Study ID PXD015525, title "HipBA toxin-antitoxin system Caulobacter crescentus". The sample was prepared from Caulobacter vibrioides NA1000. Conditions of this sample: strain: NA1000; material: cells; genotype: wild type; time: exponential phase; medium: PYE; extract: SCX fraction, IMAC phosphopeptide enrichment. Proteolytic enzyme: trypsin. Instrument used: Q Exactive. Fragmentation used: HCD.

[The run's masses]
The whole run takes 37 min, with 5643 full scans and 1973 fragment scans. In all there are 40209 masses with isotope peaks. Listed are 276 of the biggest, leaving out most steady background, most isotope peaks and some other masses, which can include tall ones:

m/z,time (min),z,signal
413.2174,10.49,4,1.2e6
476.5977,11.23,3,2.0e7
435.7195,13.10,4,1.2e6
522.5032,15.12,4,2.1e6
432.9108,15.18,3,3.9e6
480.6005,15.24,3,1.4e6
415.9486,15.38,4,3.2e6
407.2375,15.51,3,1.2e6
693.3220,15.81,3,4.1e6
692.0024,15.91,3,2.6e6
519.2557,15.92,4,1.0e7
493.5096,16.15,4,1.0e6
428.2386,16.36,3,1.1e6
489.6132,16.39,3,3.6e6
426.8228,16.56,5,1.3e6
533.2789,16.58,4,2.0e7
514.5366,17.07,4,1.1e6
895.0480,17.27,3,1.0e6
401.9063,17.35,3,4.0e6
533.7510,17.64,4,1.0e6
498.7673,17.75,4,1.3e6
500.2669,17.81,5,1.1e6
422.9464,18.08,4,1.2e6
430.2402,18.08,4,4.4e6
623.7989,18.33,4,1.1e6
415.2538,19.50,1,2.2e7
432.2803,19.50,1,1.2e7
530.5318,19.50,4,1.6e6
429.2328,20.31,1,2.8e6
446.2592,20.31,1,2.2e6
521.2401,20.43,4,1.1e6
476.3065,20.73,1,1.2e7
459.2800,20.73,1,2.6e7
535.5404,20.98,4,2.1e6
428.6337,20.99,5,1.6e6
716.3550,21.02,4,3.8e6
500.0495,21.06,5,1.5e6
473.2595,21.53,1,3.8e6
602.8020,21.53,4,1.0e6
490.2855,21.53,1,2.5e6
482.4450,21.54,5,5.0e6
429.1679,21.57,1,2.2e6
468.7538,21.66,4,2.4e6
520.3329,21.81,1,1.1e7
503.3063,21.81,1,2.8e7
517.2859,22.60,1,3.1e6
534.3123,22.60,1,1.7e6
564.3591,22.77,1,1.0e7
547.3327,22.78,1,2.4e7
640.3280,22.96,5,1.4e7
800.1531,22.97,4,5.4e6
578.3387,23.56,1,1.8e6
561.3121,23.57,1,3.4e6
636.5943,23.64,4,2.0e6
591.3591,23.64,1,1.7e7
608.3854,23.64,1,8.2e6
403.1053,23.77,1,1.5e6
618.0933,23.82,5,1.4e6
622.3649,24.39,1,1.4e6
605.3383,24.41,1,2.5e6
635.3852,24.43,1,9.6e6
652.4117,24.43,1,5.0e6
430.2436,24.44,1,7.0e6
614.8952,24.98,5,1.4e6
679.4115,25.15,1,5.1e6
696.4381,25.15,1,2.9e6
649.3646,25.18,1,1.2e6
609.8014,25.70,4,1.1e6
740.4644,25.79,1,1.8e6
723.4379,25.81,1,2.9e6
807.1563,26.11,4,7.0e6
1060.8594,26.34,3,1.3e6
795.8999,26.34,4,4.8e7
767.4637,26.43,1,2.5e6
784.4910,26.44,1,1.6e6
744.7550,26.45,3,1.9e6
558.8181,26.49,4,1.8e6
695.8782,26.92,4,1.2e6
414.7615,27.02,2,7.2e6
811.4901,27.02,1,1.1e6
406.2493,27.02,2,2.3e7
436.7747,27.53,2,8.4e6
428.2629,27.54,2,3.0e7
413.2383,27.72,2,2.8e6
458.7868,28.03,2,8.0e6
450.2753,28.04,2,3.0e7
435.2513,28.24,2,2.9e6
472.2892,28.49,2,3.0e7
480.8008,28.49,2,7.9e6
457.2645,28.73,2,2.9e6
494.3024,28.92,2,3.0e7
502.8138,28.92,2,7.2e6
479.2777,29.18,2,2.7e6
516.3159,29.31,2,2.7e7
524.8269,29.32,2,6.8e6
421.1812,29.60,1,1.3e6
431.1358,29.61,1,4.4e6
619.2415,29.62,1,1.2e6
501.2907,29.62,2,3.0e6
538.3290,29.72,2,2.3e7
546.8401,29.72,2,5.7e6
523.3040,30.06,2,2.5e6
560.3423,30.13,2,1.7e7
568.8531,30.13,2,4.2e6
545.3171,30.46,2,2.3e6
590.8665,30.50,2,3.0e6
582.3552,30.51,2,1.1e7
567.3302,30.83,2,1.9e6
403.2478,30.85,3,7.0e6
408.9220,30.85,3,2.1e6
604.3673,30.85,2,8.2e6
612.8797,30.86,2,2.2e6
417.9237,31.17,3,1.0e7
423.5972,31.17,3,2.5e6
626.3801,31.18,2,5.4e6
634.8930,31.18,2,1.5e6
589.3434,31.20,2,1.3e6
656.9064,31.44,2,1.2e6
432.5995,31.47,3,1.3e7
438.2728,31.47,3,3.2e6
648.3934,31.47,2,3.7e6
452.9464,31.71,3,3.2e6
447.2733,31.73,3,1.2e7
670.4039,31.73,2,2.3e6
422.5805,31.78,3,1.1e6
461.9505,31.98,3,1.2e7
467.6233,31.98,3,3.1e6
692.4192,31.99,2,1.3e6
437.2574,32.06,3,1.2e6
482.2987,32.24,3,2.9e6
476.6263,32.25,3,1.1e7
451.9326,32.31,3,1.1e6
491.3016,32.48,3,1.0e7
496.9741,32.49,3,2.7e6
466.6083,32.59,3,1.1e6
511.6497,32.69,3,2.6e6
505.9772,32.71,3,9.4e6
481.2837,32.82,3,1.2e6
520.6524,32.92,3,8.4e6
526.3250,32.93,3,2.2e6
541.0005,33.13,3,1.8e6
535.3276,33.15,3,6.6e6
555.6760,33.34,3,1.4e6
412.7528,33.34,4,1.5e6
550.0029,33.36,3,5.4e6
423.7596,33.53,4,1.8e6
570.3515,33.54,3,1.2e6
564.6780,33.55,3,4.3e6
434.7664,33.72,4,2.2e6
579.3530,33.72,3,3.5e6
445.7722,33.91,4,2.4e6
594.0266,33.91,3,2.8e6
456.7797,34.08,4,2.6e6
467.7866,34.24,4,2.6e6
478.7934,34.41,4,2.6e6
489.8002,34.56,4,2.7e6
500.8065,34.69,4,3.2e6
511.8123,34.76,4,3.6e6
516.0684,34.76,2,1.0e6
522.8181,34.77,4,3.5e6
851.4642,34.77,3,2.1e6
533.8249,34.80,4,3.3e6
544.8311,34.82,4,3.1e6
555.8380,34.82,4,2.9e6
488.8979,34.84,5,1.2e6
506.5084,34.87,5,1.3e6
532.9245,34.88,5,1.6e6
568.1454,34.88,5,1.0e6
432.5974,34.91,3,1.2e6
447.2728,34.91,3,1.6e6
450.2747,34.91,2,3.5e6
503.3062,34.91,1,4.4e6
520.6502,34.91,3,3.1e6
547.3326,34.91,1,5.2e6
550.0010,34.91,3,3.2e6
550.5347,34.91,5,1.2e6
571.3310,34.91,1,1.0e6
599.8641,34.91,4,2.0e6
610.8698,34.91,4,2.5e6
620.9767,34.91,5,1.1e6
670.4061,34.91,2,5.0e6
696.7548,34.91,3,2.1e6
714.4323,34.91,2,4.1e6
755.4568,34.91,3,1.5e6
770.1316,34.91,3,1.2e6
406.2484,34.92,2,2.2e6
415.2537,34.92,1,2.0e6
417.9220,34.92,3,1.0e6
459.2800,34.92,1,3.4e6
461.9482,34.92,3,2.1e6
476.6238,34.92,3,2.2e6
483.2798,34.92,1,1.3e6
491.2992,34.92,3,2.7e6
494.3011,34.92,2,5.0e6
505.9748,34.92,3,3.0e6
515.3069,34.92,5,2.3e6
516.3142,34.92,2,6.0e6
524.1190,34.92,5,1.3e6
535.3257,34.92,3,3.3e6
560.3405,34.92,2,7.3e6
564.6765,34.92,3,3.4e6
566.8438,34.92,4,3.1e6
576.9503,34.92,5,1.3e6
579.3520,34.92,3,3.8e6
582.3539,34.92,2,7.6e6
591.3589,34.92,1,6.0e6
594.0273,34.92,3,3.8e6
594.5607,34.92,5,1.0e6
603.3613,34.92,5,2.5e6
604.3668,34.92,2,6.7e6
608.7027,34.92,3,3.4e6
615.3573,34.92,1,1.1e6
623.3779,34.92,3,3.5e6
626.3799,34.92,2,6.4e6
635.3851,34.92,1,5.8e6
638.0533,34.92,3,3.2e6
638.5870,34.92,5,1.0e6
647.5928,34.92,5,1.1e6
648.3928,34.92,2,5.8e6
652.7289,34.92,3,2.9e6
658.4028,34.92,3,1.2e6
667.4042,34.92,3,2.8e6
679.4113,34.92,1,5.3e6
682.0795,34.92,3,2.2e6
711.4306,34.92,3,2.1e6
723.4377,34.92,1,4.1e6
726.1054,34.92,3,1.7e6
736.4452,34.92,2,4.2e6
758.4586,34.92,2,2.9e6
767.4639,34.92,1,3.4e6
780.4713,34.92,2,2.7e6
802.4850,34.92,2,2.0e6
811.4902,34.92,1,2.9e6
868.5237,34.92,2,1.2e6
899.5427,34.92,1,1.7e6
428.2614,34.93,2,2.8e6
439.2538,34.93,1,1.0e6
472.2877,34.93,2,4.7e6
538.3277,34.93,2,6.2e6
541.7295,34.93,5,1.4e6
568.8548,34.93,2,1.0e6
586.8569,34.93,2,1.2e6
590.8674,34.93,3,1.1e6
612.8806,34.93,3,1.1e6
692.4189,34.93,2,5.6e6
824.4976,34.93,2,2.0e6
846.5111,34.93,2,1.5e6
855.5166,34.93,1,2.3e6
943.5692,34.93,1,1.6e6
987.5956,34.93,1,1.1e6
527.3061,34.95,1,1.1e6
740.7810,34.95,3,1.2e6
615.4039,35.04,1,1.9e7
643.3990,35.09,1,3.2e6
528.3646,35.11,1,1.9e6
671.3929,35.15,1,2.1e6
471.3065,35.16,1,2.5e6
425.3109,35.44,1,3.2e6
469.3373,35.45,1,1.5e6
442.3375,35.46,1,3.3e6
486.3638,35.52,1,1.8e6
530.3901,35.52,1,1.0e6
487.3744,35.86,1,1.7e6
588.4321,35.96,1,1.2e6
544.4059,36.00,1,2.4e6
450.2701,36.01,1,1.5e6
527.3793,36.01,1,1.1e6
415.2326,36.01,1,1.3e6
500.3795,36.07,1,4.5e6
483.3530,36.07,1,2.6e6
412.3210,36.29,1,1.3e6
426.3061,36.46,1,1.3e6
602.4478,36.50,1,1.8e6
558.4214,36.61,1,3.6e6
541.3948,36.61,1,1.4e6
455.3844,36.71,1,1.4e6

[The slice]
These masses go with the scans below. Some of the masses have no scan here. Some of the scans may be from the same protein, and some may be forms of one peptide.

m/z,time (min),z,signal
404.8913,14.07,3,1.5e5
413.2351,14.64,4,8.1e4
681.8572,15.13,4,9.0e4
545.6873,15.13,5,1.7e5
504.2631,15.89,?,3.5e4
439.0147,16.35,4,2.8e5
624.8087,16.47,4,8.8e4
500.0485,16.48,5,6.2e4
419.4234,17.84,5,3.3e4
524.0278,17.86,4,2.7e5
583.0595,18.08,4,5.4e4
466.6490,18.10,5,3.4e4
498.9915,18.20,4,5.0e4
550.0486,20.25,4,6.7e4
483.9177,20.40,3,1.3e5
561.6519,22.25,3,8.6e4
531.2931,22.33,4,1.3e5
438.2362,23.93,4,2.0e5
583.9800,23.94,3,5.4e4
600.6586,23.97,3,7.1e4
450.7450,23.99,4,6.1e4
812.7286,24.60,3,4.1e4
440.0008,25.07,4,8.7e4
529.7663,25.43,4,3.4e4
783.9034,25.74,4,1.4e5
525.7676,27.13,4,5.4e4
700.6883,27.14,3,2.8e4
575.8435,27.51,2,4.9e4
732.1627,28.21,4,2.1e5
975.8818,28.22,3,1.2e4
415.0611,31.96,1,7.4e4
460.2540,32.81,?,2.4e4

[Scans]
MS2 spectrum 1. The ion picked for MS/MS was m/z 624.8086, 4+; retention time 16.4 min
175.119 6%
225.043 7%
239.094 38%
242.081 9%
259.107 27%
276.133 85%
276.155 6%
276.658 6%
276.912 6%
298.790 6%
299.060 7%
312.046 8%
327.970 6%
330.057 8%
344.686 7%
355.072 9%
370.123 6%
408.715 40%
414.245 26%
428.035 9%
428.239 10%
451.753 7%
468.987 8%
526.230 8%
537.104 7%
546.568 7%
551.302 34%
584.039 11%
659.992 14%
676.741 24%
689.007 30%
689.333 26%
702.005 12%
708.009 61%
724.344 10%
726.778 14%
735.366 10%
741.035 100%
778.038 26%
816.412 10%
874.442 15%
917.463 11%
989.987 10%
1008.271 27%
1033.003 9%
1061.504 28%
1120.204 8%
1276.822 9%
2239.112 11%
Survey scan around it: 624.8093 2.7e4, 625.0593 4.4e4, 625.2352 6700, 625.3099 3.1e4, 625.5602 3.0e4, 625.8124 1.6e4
Fragment annotation: 175.12: y1+, 414.25: y4+, 551.30: y5+, 276.16: y5++, 344.69: y6++, 816.41: y8+, 408.72: y8++, 917.46: y18++, 659.99: y20+++, 1033.00: y21++, 689.01: y21+++, 1061.50: y22++, 708.01: y22+++, 741.04: y23+++, 276.13: b2+, 259.11: b2-NH3+, 689.33: b14-H2O++
Top hit: FQVGSGSSSYARPAVADAGHHAPAR [90%]
Source protein: Chemoreceptor McpA (mcpA, Q00986)

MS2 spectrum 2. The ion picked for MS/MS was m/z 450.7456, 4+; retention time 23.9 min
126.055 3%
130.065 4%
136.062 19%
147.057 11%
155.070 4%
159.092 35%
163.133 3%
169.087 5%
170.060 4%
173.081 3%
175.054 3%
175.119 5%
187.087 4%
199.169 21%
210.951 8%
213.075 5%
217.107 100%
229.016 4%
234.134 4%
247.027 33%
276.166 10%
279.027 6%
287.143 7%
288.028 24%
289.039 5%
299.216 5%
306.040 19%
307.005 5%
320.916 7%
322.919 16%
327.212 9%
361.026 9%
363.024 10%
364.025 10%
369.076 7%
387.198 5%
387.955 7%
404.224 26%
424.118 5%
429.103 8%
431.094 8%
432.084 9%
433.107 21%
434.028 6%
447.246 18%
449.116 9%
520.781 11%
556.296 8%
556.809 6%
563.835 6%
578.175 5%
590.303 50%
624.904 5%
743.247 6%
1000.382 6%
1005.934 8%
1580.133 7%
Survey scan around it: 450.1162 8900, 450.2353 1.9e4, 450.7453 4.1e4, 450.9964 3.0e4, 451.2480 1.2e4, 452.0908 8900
Fragment annotation: 175.12: y1+, 276.17: y2+, 404.22: y3+, 590.30: y4+, 327.21: b3+, 447.25: b8++, 520.78: b9++, 556.30: b10++, 387.20: y3-NH3+, 287.14: y4-NH3++, 299.22: a3+, 159.09: imm W
Top hit: RGIPKPEDFAVWQTR [99%]
Source protein: Alpha2 macroglobulin domain-containing extracellular protein (CCNA_03686, A0A0H3CDR9)

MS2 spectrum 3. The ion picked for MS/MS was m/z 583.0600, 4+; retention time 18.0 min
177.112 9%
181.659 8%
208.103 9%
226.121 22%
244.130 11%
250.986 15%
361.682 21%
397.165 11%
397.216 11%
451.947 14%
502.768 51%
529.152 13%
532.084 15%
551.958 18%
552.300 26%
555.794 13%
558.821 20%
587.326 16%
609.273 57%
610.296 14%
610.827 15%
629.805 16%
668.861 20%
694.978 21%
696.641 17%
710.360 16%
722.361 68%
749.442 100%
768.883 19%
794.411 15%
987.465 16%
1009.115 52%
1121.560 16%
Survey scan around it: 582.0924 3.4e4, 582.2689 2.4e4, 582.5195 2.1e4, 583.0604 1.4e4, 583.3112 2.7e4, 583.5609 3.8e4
Fragment annotation: 749.44: y7+, 558.82: y11++, 587.33: y12++, 668.86: y13++, 609.27: b5+, 722.36: b6+, 361.68: b6++, 226.12: internal-GPA
Top hit: RHDAEIVATYGPAAQPHAVAVR [90%]
Source protein: GT1 family glyscosyl transferase (CCNA_01055, A0A0H3C5D1)

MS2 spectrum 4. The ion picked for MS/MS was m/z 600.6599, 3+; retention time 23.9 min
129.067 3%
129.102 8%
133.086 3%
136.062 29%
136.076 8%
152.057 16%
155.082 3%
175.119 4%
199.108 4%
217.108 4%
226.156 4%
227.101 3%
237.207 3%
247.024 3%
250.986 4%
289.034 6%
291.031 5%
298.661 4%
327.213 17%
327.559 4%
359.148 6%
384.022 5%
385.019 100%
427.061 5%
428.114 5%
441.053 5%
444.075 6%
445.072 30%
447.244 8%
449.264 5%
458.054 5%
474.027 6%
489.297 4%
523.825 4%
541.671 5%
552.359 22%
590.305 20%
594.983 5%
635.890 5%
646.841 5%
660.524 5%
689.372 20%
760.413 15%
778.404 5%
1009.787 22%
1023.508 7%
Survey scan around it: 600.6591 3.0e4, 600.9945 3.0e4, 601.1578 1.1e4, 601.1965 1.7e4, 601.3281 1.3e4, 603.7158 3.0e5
The same neutral mass as scan 2, in a different charge state and at about the same time. Shared peaks include scan 2's b3+, b8++, y1+ and y4+.
Fragment annotation: 175.12: y1+, 590.31: y4+, 689.37: y5+, 760.41: y6+, 327.21: b3+, 552.36: b5+, 447.24: b8++, 594.98: precursor-NH3+++
Top hit: RGIPKPEDFAVWQTR [99%]
Source protein: Alpha2 macroglobulin domain-containing extracellular protein (CCNA_03686, A0A0H3CDR9)

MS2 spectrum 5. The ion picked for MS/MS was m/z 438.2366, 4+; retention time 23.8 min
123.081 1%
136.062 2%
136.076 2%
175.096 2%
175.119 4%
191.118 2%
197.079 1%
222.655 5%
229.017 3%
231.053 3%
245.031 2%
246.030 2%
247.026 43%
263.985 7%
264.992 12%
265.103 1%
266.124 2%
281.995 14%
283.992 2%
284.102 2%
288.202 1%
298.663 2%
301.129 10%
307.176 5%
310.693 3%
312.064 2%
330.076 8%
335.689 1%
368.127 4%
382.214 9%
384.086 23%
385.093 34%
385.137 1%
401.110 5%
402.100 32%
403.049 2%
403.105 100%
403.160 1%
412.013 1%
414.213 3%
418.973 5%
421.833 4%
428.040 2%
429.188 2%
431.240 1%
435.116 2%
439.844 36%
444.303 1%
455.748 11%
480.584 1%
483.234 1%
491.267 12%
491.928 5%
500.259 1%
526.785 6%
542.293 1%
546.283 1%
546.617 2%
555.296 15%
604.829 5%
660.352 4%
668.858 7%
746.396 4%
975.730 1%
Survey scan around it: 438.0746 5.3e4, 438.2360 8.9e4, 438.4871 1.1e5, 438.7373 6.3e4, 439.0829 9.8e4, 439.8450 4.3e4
Fragment annotation: 175.12: y1+, 288.20: y2+, 444.30: y3+, 222.66: y3++, 382.21: y6++, 455.75: y7++, 491.27: y8++, 526.79: y9++, 555.30: y10++, 604.83: y11++, 668.86: y12++, 491.93: y13+++, 546.28: y14+++, 414.21: b3+, 746.40: y6-NH3+, 660.35: y12-NH3++, 136.08: imm Y, 546.62: y14+++ iso1
Top hit: LYHQVGAAFGFDRLR [99%]
Source protein: NAD-specific glutamate dehydrogenase GdhZ (gdhZ, A0A0H3C571)

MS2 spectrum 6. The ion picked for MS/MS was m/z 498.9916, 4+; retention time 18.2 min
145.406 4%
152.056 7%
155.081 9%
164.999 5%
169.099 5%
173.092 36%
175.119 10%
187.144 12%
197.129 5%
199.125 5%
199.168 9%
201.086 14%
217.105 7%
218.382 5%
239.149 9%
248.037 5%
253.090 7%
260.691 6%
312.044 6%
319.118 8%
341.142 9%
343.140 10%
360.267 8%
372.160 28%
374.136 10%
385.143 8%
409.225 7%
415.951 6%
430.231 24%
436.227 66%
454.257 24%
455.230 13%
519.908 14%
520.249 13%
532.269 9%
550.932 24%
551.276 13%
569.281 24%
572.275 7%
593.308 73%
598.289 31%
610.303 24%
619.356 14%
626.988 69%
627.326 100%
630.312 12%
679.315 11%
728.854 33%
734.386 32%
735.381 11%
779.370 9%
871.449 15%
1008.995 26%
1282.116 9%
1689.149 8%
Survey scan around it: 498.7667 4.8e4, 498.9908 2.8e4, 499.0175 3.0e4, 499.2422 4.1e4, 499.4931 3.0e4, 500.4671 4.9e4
Fragment annotation: 175.12: y1+, 409.23: y3+, 610.30: y6+, 679.32: y11++, 728.85: y12++, 550.93: y14+++, 598.29: y16+++, 201.09: b2+, 173.09: a2+
Top hit: AEAAGHVEREWFGSGPHR [90%]
Source protein: FtsZ-localized protein C (fzlC, A0A0H3C3S1)

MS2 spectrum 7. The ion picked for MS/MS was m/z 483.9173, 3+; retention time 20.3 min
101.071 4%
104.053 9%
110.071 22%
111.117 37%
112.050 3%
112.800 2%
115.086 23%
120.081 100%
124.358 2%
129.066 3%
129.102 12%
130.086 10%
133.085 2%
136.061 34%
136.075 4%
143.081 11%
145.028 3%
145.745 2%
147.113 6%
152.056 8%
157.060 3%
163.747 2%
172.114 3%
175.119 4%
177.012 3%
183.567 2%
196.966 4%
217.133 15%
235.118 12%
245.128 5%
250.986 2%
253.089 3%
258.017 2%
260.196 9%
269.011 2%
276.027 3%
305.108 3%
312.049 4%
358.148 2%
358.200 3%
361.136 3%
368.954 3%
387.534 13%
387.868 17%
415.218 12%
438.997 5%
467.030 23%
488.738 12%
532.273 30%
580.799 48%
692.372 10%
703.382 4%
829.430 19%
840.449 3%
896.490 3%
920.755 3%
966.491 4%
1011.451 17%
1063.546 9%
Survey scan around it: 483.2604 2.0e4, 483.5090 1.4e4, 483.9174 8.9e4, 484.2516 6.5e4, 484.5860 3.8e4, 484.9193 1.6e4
Fragment annotation: 175.12: y1+, 692.37: y5+, 829.43: y6+, 415.22: y6++, 966.49: y7+, 1063.55: y8+, 532.27: y8++, 580.80: y9++, 387.53: y9+++, 143.08: b2+, 115.09: a2+, 217.13: internal-FP-CO, 235.12: internal-PH, 245.13: internal-FP, 101.07: imm Q, 110.07: imm H, 120.08: imm F, 387.87: y9+++ iso1
Top hit: AAFPPHHEQFLR [99%]
Source protein: Metallophosphatase family protein (CCNA_00167, A0A0H3C3X6)

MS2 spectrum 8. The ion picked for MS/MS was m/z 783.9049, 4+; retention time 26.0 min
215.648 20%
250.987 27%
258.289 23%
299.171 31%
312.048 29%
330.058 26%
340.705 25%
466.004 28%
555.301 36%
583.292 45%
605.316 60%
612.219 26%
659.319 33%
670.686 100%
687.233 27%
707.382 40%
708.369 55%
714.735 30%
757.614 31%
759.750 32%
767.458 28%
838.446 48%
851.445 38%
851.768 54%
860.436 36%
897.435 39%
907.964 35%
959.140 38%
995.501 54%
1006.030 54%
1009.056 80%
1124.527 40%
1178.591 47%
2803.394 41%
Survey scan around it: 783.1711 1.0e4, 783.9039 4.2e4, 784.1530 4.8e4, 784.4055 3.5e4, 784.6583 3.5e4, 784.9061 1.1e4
Fragment annotation: 707.38: y11++, 838.45: y13++, 299.17: b3+, 583.29: b5+, 995.50: b9+, 1124.53: b10+, 907.96: b16-H2O++, 555.30: a5+
Top hit: AVQFHPVTDEPVHFDLYRVDEHQLIK [60%]
Source protein: Large ribosomal subunit protein bL25 (rplY, B8GZU9), if the peptide is right

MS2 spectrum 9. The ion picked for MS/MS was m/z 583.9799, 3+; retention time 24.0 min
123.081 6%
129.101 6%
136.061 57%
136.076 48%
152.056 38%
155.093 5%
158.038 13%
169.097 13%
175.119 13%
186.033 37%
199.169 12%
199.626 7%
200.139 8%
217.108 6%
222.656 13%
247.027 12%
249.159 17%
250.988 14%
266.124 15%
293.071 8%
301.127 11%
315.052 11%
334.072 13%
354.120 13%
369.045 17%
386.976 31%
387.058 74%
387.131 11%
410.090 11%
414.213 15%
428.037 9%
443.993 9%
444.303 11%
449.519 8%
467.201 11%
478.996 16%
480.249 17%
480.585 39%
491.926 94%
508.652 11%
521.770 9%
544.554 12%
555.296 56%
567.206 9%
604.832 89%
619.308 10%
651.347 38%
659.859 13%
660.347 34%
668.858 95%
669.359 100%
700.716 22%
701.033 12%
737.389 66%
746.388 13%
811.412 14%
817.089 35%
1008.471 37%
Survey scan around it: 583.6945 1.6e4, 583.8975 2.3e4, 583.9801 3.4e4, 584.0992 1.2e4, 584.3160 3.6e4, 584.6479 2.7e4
The same neutral mass as scan 5, at another charge and at about the same time. Shared peaks include that scan's b3+, y1+, y3+, y3++, y10++, y11++, y12++ and y13+++.
Fragment annotation: 175.12: y1+, 444.30: y3+, 222.66: y3++, 555.30: y10++, 604.83: y11++, 668.86: y12++, 737.39: y13++, 491.93: y13+++, 414.21: b3+, 746.39: y6-NH3+, 659.86: y12-H2O++, 660.35: y12-NH3++, 249.16: a2+, 136.08: imm Y, 669.36: y12++ iso1
Top hit: LYHQVGAAFGFDRLR [90%]
Source protein: NAD-specific glutamate dehydrogenase GdhZ (gdhZ, A0A0H3C571)

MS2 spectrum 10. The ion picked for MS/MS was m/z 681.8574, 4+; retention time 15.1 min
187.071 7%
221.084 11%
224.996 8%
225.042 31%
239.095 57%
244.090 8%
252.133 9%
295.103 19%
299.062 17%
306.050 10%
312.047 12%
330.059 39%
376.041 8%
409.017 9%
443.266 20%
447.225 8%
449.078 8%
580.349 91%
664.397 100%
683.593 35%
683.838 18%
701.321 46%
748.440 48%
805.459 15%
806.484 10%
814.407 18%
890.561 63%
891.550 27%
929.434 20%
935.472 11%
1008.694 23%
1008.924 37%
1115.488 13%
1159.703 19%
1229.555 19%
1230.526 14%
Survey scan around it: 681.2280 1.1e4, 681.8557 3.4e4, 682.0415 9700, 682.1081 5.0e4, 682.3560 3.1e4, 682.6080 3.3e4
Fragment annotation: 890.56: y8+, 1159.70: y11+, 580.35: y11++, 664.40: y13++, 443.27: y13+++, 748.44: y15++, 805.46: y17++, 701.32: b7+, 814.41: b8+, 929.43: b9+, 1115.49: b11+, 1229.56: b13+, 187.07: internal-DA
Top hit: SGDRDAVIDGEGGPAPAPTAPAPKPRPK [90%]
Source protein: Exodeoxyribonuclease 7 large subunit (xseA, B8GYM1)

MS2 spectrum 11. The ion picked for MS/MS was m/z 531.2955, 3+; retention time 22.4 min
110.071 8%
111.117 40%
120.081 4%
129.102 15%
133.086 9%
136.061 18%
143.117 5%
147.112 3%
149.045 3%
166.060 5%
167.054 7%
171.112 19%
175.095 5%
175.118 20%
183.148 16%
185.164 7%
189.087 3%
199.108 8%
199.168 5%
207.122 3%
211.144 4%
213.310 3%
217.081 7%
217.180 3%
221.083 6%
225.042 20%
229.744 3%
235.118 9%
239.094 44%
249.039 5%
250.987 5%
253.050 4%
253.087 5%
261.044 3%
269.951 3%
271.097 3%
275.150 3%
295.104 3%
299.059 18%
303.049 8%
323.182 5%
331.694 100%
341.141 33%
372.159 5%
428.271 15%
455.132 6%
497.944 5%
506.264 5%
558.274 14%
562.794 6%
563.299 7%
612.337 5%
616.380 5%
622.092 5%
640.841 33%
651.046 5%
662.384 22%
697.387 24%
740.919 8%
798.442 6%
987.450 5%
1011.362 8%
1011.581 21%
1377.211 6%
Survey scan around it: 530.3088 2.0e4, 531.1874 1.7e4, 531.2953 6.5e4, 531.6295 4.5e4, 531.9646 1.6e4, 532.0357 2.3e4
Fragment annotation: 175.12: y1+, 428.27: y3+, 662.38: y5+, 331.69: y5++, 506.26: y8++, 562.79: y9++, 612.34: y10++, 640.84: y11++, 697.39: y12++, 199.11: b2+, 323.18: y5-NH3++, 171.11: a2+, 110.07: imm H, 120.08: imm F, 563.30: y9++ iso1
Top hit: TPLGVISFDPHPRR [98%]
Source protein: Riboflavin biosynthesis protein (CCNA_00740, A0A0H3C659)

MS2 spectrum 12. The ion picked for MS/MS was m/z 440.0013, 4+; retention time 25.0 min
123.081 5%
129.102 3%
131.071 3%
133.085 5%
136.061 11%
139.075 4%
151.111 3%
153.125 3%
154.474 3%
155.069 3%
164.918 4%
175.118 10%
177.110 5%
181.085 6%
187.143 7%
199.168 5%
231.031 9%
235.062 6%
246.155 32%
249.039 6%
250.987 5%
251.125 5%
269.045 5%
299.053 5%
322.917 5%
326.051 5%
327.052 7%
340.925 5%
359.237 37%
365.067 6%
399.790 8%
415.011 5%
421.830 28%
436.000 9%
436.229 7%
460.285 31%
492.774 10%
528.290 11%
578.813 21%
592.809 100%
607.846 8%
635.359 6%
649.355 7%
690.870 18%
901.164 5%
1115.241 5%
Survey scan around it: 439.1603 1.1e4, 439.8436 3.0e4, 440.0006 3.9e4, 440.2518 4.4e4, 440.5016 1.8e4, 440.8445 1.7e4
Fragment annotation: 175.12: y1+, 246.16: y2+, 359.24: y3+, 460.29: y4+, 607.85: y11++, 436.23: b8++, 492.77: b9++, 528.29: b10++, 592.81: b11++, 649.36: b12++, 690.87: b13-H2O++
Top hit: AARFPGDRLAELTLAR [99%]
Source protein: MA superfamily peptidase (CCNA_01122, A0A0H3C6I6)

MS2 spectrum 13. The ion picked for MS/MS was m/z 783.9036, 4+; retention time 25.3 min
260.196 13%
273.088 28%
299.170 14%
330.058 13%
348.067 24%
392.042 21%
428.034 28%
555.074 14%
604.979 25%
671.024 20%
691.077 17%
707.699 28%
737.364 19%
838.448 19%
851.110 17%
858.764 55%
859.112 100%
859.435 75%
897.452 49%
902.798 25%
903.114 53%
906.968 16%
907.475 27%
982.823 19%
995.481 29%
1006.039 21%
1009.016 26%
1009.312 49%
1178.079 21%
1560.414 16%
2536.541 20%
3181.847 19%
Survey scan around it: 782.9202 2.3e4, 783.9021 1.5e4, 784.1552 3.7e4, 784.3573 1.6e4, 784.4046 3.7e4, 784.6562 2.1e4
Fragment annotation: 260.20: y2+, 838.45: y13++, 906.97: y14++, 604.98: y14+++, 299.17: b3+, 995.48: b9+, 907.48: y14++ iso1
Top hit: AVQFHPVTDEPVHFDLYRVDEHQLIK [60%]
Source protein: Large ribosomal subunit protein bL25 (rplY, B8GZU9), if the peptide is right

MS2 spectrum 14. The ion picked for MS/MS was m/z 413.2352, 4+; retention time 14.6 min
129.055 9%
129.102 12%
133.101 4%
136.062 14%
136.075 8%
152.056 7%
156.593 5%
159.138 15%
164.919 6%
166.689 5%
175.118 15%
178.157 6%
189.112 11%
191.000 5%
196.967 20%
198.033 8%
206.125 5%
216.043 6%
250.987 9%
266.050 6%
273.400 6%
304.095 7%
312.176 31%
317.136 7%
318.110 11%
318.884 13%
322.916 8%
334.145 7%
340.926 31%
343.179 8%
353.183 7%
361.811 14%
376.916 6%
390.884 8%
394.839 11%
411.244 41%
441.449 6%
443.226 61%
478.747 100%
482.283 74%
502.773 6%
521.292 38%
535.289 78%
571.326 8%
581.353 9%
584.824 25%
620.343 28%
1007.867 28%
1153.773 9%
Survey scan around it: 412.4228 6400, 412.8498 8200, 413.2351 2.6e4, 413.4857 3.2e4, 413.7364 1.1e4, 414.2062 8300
Fragment annotation: 175.12: y1+, 312.18: y2+, 156.59: y2++, 411.24: y3+, 206.13: y3++, 482.28: y4+, 581.35: y5+, 443.23: b8++, 478.75: b9++, 535.29: b10++, 584.82: b11++, 620.34: b12++
Top hit: RATVADRDAIVAVHR [99%]
Source protein: RimI-like acetyltransferase (CCNA_01681, A0A0H3C8J2)

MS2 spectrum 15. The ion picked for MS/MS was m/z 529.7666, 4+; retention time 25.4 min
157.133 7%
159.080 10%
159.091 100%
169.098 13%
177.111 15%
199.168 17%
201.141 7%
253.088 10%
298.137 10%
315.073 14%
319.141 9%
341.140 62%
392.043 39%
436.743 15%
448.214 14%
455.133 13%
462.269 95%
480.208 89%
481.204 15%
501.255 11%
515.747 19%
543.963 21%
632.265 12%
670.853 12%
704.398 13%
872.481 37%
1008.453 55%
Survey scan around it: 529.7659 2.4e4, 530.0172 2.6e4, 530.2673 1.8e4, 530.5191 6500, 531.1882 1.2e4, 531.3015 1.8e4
Fragment annotation: 462.27: y4+, 704.40: y6+, 872.48: y8+, 436.74: y8++, 480.21: b8++, 169.10: internal-PA, 298.14: internal-PAE, 159.09: imm W
Top hit: FRAHM(+15.99)ADNVWPAEIPAFK [60%]
Source protein: 2-oxoglutarate-dependent ethylene/succinate-forming enzyme (CCNA_00200, A0A0H3C4P2), if the peptide is right

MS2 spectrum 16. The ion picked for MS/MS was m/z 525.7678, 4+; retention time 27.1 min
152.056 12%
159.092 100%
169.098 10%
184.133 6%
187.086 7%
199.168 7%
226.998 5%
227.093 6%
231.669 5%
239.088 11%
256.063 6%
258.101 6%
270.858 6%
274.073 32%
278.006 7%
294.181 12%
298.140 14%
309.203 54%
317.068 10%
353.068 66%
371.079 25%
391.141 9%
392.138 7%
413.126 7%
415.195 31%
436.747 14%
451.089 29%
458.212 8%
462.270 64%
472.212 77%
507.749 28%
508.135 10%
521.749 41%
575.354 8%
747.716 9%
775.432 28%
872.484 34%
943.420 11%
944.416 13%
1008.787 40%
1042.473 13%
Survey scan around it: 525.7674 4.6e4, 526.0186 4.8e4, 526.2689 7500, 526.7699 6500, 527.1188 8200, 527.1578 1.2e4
Fragment annotation: 294.18: y2+, 462.27: y4+, 575.35: y5+, 775.43: y7+, 872.48: y8+, 436.75: y8++, 415.20: b7++, 943.42: b8+, 472.21: b8++, 521.75: b9++, 169.10: internal-PA, 298.14: internal-PAE, 159.09: imm W, 944.42: b8+ iso1
Top hit: FRAHMADNVWPAEIPAFK [90%]
Source protein: 2-oxoglutarate-dependent ethylene/succinate-forming enzyme (CCNA_00200, A0A0H3C4P2)

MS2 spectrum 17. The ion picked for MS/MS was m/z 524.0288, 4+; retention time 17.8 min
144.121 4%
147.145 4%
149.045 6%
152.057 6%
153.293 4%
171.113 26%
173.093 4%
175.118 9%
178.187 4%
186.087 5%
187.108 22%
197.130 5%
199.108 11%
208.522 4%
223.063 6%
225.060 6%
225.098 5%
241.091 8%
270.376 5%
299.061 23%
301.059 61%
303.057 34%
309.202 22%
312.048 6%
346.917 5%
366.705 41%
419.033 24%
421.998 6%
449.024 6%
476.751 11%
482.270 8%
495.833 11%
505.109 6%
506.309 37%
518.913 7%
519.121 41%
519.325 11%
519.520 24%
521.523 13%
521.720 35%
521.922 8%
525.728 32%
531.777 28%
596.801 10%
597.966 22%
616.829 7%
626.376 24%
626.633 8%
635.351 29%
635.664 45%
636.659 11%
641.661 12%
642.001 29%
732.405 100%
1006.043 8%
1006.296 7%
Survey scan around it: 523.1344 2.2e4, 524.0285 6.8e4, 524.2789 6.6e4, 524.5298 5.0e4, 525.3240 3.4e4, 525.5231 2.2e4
Fragment annotation: 175.12: y1+, 506.31: y4+, 635.35: y5+, 732.41: y6+, 366.71: y6++, 641.66: y16+++, 171.11: b2+, 476.75: y8-H2O++, 519.52: precursor-H2O++++
Top hit: AVIERHQTTSHTPEALFR [90%]
Source protein: Outer membrane protein assembly factor BamD (bamD, Q9A6U9)

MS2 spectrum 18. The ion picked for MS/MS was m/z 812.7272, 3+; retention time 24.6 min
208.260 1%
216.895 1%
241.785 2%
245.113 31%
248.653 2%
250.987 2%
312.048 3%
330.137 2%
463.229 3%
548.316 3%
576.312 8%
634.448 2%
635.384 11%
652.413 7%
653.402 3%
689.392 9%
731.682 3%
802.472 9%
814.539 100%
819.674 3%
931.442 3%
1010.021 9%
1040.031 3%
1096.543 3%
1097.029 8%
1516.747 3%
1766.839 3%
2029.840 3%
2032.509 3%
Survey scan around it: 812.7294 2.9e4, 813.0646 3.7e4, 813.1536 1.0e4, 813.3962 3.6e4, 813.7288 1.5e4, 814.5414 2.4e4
Fragment annotation: none
Top hit: none found

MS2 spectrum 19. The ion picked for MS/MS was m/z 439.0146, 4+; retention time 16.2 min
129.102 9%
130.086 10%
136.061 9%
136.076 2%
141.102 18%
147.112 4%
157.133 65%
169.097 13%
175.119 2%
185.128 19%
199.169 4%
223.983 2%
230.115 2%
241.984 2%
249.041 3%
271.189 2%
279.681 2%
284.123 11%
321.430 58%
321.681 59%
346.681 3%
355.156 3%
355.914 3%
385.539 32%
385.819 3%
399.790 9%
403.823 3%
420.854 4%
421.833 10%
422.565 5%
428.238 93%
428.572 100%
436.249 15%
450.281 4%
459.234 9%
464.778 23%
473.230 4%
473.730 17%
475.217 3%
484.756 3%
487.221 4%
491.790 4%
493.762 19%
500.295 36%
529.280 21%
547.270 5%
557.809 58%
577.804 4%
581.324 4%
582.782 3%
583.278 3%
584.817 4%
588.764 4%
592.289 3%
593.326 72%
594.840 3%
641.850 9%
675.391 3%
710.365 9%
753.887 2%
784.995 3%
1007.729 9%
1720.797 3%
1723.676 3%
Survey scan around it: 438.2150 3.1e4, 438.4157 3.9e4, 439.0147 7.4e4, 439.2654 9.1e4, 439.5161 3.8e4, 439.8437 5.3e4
Fragment annotation: none
Top hit: not identified

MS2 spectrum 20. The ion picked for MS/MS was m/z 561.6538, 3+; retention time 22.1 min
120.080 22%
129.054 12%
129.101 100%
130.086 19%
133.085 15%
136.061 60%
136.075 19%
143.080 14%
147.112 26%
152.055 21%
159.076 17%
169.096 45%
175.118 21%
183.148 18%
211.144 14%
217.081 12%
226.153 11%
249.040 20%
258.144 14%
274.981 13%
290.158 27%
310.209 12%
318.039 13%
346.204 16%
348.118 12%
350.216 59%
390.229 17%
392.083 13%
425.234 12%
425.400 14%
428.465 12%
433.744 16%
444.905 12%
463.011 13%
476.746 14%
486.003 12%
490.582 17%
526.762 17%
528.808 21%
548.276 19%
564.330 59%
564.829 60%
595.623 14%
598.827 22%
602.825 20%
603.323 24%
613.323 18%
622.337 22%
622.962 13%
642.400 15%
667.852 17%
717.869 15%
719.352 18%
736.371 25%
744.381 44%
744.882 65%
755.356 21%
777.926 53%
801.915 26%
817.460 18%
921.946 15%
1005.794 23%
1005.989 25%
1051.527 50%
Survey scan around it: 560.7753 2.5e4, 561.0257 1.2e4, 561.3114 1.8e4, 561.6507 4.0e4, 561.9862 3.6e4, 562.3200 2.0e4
Fragment annotation: 147.11: y1+, 346.20: y3+, 817.46: y8+, 777.93: y15++, 226.15: b2+, 642.40: b6+, 390.23: b7++, 433.74: b8++, 129.10: y1-H2O+, 130.09: y1-NH3+, 258.14: y2-NH3+, 211.14: b4-NH3++, 425.23: b8-NH3++, 120.08: imm F
Top hit: KPLVFGHSMGGLIAQK [90%]
Source protein: Esterase lipase family protein FzeB (fzeB, A0A0H3CDE1)

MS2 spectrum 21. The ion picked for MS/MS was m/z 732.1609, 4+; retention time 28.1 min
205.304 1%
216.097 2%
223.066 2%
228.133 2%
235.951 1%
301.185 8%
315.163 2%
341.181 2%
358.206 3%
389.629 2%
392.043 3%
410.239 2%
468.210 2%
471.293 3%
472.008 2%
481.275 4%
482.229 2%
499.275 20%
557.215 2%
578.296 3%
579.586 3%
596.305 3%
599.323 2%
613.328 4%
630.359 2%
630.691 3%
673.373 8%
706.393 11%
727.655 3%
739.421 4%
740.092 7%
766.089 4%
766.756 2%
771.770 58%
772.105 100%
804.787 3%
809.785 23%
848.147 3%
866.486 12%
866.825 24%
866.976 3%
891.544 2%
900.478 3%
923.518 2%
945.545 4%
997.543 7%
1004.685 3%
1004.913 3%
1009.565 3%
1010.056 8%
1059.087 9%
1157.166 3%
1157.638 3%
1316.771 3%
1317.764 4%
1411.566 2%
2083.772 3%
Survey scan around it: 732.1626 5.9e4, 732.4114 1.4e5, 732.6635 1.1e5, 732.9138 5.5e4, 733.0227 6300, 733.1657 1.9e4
Fragment annotation: 900.48: y7+, 997.54: y8+, 499.28: y8++, 630.36: y16+++, 1009.57: y17++, 673.37: y17+++, 1059.09: y18++, 706.39: y18+++, 739.42: y19+++, 1157.17: y20++, 771.77: y20+++, 809.79: y21+++, 866.49: y23+++, 216.10: b3+, 613.33: b7+, 481.28: b6-H2O+, 596.31: b7-NH3+, 727.66: precursor-H2O++++, 228.13: internal-LN, 410.24: internal-NPVV, 630.69: y16+++ iso1, 772.11: y20+++ iso1, 866.83: y23+++ iso1
Top hit: ASGLGLNPVVEGQNLRIPIPPLTEERR [90%]
Source protein: Ribosome-recycling factor (frr, B8GWS0)

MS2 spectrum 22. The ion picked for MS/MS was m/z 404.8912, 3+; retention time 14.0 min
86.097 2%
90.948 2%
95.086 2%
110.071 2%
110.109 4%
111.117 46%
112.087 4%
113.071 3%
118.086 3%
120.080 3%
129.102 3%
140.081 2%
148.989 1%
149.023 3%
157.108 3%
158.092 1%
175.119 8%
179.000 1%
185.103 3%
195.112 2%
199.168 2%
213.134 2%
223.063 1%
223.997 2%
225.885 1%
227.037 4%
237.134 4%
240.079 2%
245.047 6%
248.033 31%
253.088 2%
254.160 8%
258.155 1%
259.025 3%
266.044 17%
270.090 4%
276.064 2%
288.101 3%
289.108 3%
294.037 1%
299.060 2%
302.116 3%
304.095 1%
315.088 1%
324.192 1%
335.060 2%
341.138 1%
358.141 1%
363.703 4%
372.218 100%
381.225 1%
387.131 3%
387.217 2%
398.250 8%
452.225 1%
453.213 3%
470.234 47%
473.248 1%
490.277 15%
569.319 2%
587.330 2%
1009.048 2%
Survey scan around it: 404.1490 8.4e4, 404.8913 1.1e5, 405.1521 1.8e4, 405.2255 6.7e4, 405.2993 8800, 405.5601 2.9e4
Fragment annotation: 175.12: y1+, 490.28: y4+, 372.22: y6++, 258.16: b2+, 470.23: b4+, 157.11: y1-H2O+, 158.09: y1-NH3+, 473.25: y4-NH3+, 363.70: y6-NH3++, 452.23: b4-H2O+, 453.21: b4-NH3+, 254.16: internal-PR, 569.32: internal-PRPFA, 112.09: imm R-NH3, 120.08: imm F
Top hit: RTPDPRPFAR [90%]
Source protein: Riboflavin biosynthesis protein RibD (CCNA_00929, A0A0H3C5Y7)

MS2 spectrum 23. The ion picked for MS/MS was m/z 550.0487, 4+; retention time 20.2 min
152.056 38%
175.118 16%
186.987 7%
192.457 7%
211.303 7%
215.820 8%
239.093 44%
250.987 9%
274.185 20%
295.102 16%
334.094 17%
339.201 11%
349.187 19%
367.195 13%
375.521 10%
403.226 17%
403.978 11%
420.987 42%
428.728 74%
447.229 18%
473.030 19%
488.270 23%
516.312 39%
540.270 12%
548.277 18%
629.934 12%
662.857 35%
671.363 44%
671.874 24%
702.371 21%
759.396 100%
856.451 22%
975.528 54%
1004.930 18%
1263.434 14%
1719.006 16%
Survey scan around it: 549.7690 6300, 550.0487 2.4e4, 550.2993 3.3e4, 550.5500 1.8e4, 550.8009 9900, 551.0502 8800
Fragment annotation: 175.12: y1+, 274.19: y2+, 403.23: y3+, 516.31: y4+, 702.37: y6+, 759.40: y7+, 856.45: y8+, 428.73: y8++, 975.53: b8+, 488.27: b8++, 671.36: b12++, 662.86: b12-NH3++, 367.20: internal-PPAT
Top hit: DRDKIPLHPPATPGGELEVR [90%]
Source protein: beta-N-acetylhexosaminidase (CCNA_00456, A0A0H3C3S4)

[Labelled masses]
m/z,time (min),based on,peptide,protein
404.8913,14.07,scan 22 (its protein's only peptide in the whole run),RTPDPRPFAR,Riboflavin biosynthesis protein RibD (A0A0H3C5Y7) (rests on one peptide)
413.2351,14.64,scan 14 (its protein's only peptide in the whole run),RATVADRDAIVAVHR,RimI-like acetyltransferase (A0A0H3C8J2) (rests on one peptide)
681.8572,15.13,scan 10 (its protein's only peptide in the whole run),SGDRDAVIDGEGGPAPAPTAPAPKPRPK,xseA (rests on one peptide)
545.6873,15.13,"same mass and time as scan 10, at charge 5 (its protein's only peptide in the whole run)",SGDRDAVIDGEGGPAPAPTAPAPKPRPK,xseA (rests on one peptide)
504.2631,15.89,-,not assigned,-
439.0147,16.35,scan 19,not assigned,-
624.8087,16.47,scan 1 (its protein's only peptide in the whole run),FQVGSGSSSYARPAVADAGHHAPAR,mcpA (rests on one peptide)
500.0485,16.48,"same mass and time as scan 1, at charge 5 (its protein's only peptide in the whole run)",FQVGSGSSSYARPAVADAGHHAPAR,mcpA (rests on one peptide)
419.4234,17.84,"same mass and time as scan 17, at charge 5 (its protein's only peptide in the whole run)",AVIERHQTTSHTPEALFR,bamD (rests on one peptide)
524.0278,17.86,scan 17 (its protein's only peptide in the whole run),AVIERHQTTSHTPEALFR,bamD (rests on one peptide)
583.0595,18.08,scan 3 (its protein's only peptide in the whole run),RHDAEIVATYGPAAQPHAVAVR,GT1 family glyscosyl transferase (A0A0H3C5D1) (rests on one peptide)
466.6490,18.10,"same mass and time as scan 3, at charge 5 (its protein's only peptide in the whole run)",RHDAEIVATYGPAAQPHAVAVR,GT1 family glyscosyl transferase (A0A0H3C5D1) (rests on one peptide)
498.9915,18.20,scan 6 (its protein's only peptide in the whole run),AEAAGHVEREWFGSGPHR,fzlC (rests on one peptide)
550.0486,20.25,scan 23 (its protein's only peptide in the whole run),DRDKIPLHPPATPGGELEVR,beta-N-acetylhexosaminidase (A0A0H3C3S4) (rests on one peptide)
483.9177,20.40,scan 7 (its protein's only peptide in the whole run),AAFPPHHEQFLR,Metallophosphatase family protein (A0A0H3C3X6) (rests on one peptide)
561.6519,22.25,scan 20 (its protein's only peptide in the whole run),KPLVFGHSMGGLIAQK,fzeB (rests on one peptide)
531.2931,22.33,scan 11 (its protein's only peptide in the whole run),TPLGVISFDPHPRR,Riboflavin biosynthesis protein (A0A0H3C659) (rests on one peptide)
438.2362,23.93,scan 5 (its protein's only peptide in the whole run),LYHQVGAAFGFDRLR,gdhZ (rests on one peptide)
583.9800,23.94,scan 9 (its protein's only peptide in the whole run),LYHQVGAAFGFDRLR,gdhZ (rests on one peptide)
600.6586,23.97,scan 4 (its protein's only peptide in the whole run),RGIPKPEDFAVWQTR,Alpha2 macroglobulin domain-containing extracellular protein (A0A0H3CDR9) (rests on one peptide)
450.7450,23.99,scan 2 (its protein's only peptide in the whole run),RGIPKPEDFAVWQTR,Alpha2 macroglobulin domain-containing extracellular protein (A0A0H3CDR9) (rests on one peptide)
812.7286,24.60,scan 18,not assigned,-
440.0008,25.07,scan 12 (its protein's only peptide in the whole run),AARFPGDRLAELTLAR,MA superfamily peptidase (A0A0H3C6I6) (rests on one peptide)
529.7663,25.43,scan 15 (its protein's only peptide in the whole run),FRAHM(+15.99)ADNVWPAEIPAFK (uncertain),"2-oxoglutarate-dependent ethylene/succinate-forming enzyme (A0A0H3C4P2), if the peptide is right (rests on one peptide)"
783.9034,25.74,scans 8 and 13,AVQFHPVTDEPVHFDLYRVDEHQLIK (uncertain),"rplY, if the peptide is right"
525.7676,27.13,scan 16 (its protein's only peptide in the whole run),FRAHMADNVWPAEIPAFK,2-oxoglutarate-dependent ethylene/succinate-forming enzyme (A0A0H3C4P2) (rests on one peptide)
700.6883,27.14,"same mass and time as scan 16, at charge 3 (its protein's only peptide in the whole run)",FRAHMADNVWPAEIPAFK,2-oxoglutarate-dependent ethylene/succinate-forming enzyme (A0A0H3C4P2) (rests on one peptide)
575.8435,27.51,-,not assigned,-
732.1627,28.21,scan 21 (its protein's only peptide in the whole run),ASGLGLNPVVEGQNLRIPIPPLTEERR,frr (rests on one peptide)
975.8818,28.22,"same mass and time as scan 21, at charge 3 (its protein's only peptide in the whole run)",ASGLGLNPVVEGQNLRIPIPPLTEERR,frr (rests on one peptide)
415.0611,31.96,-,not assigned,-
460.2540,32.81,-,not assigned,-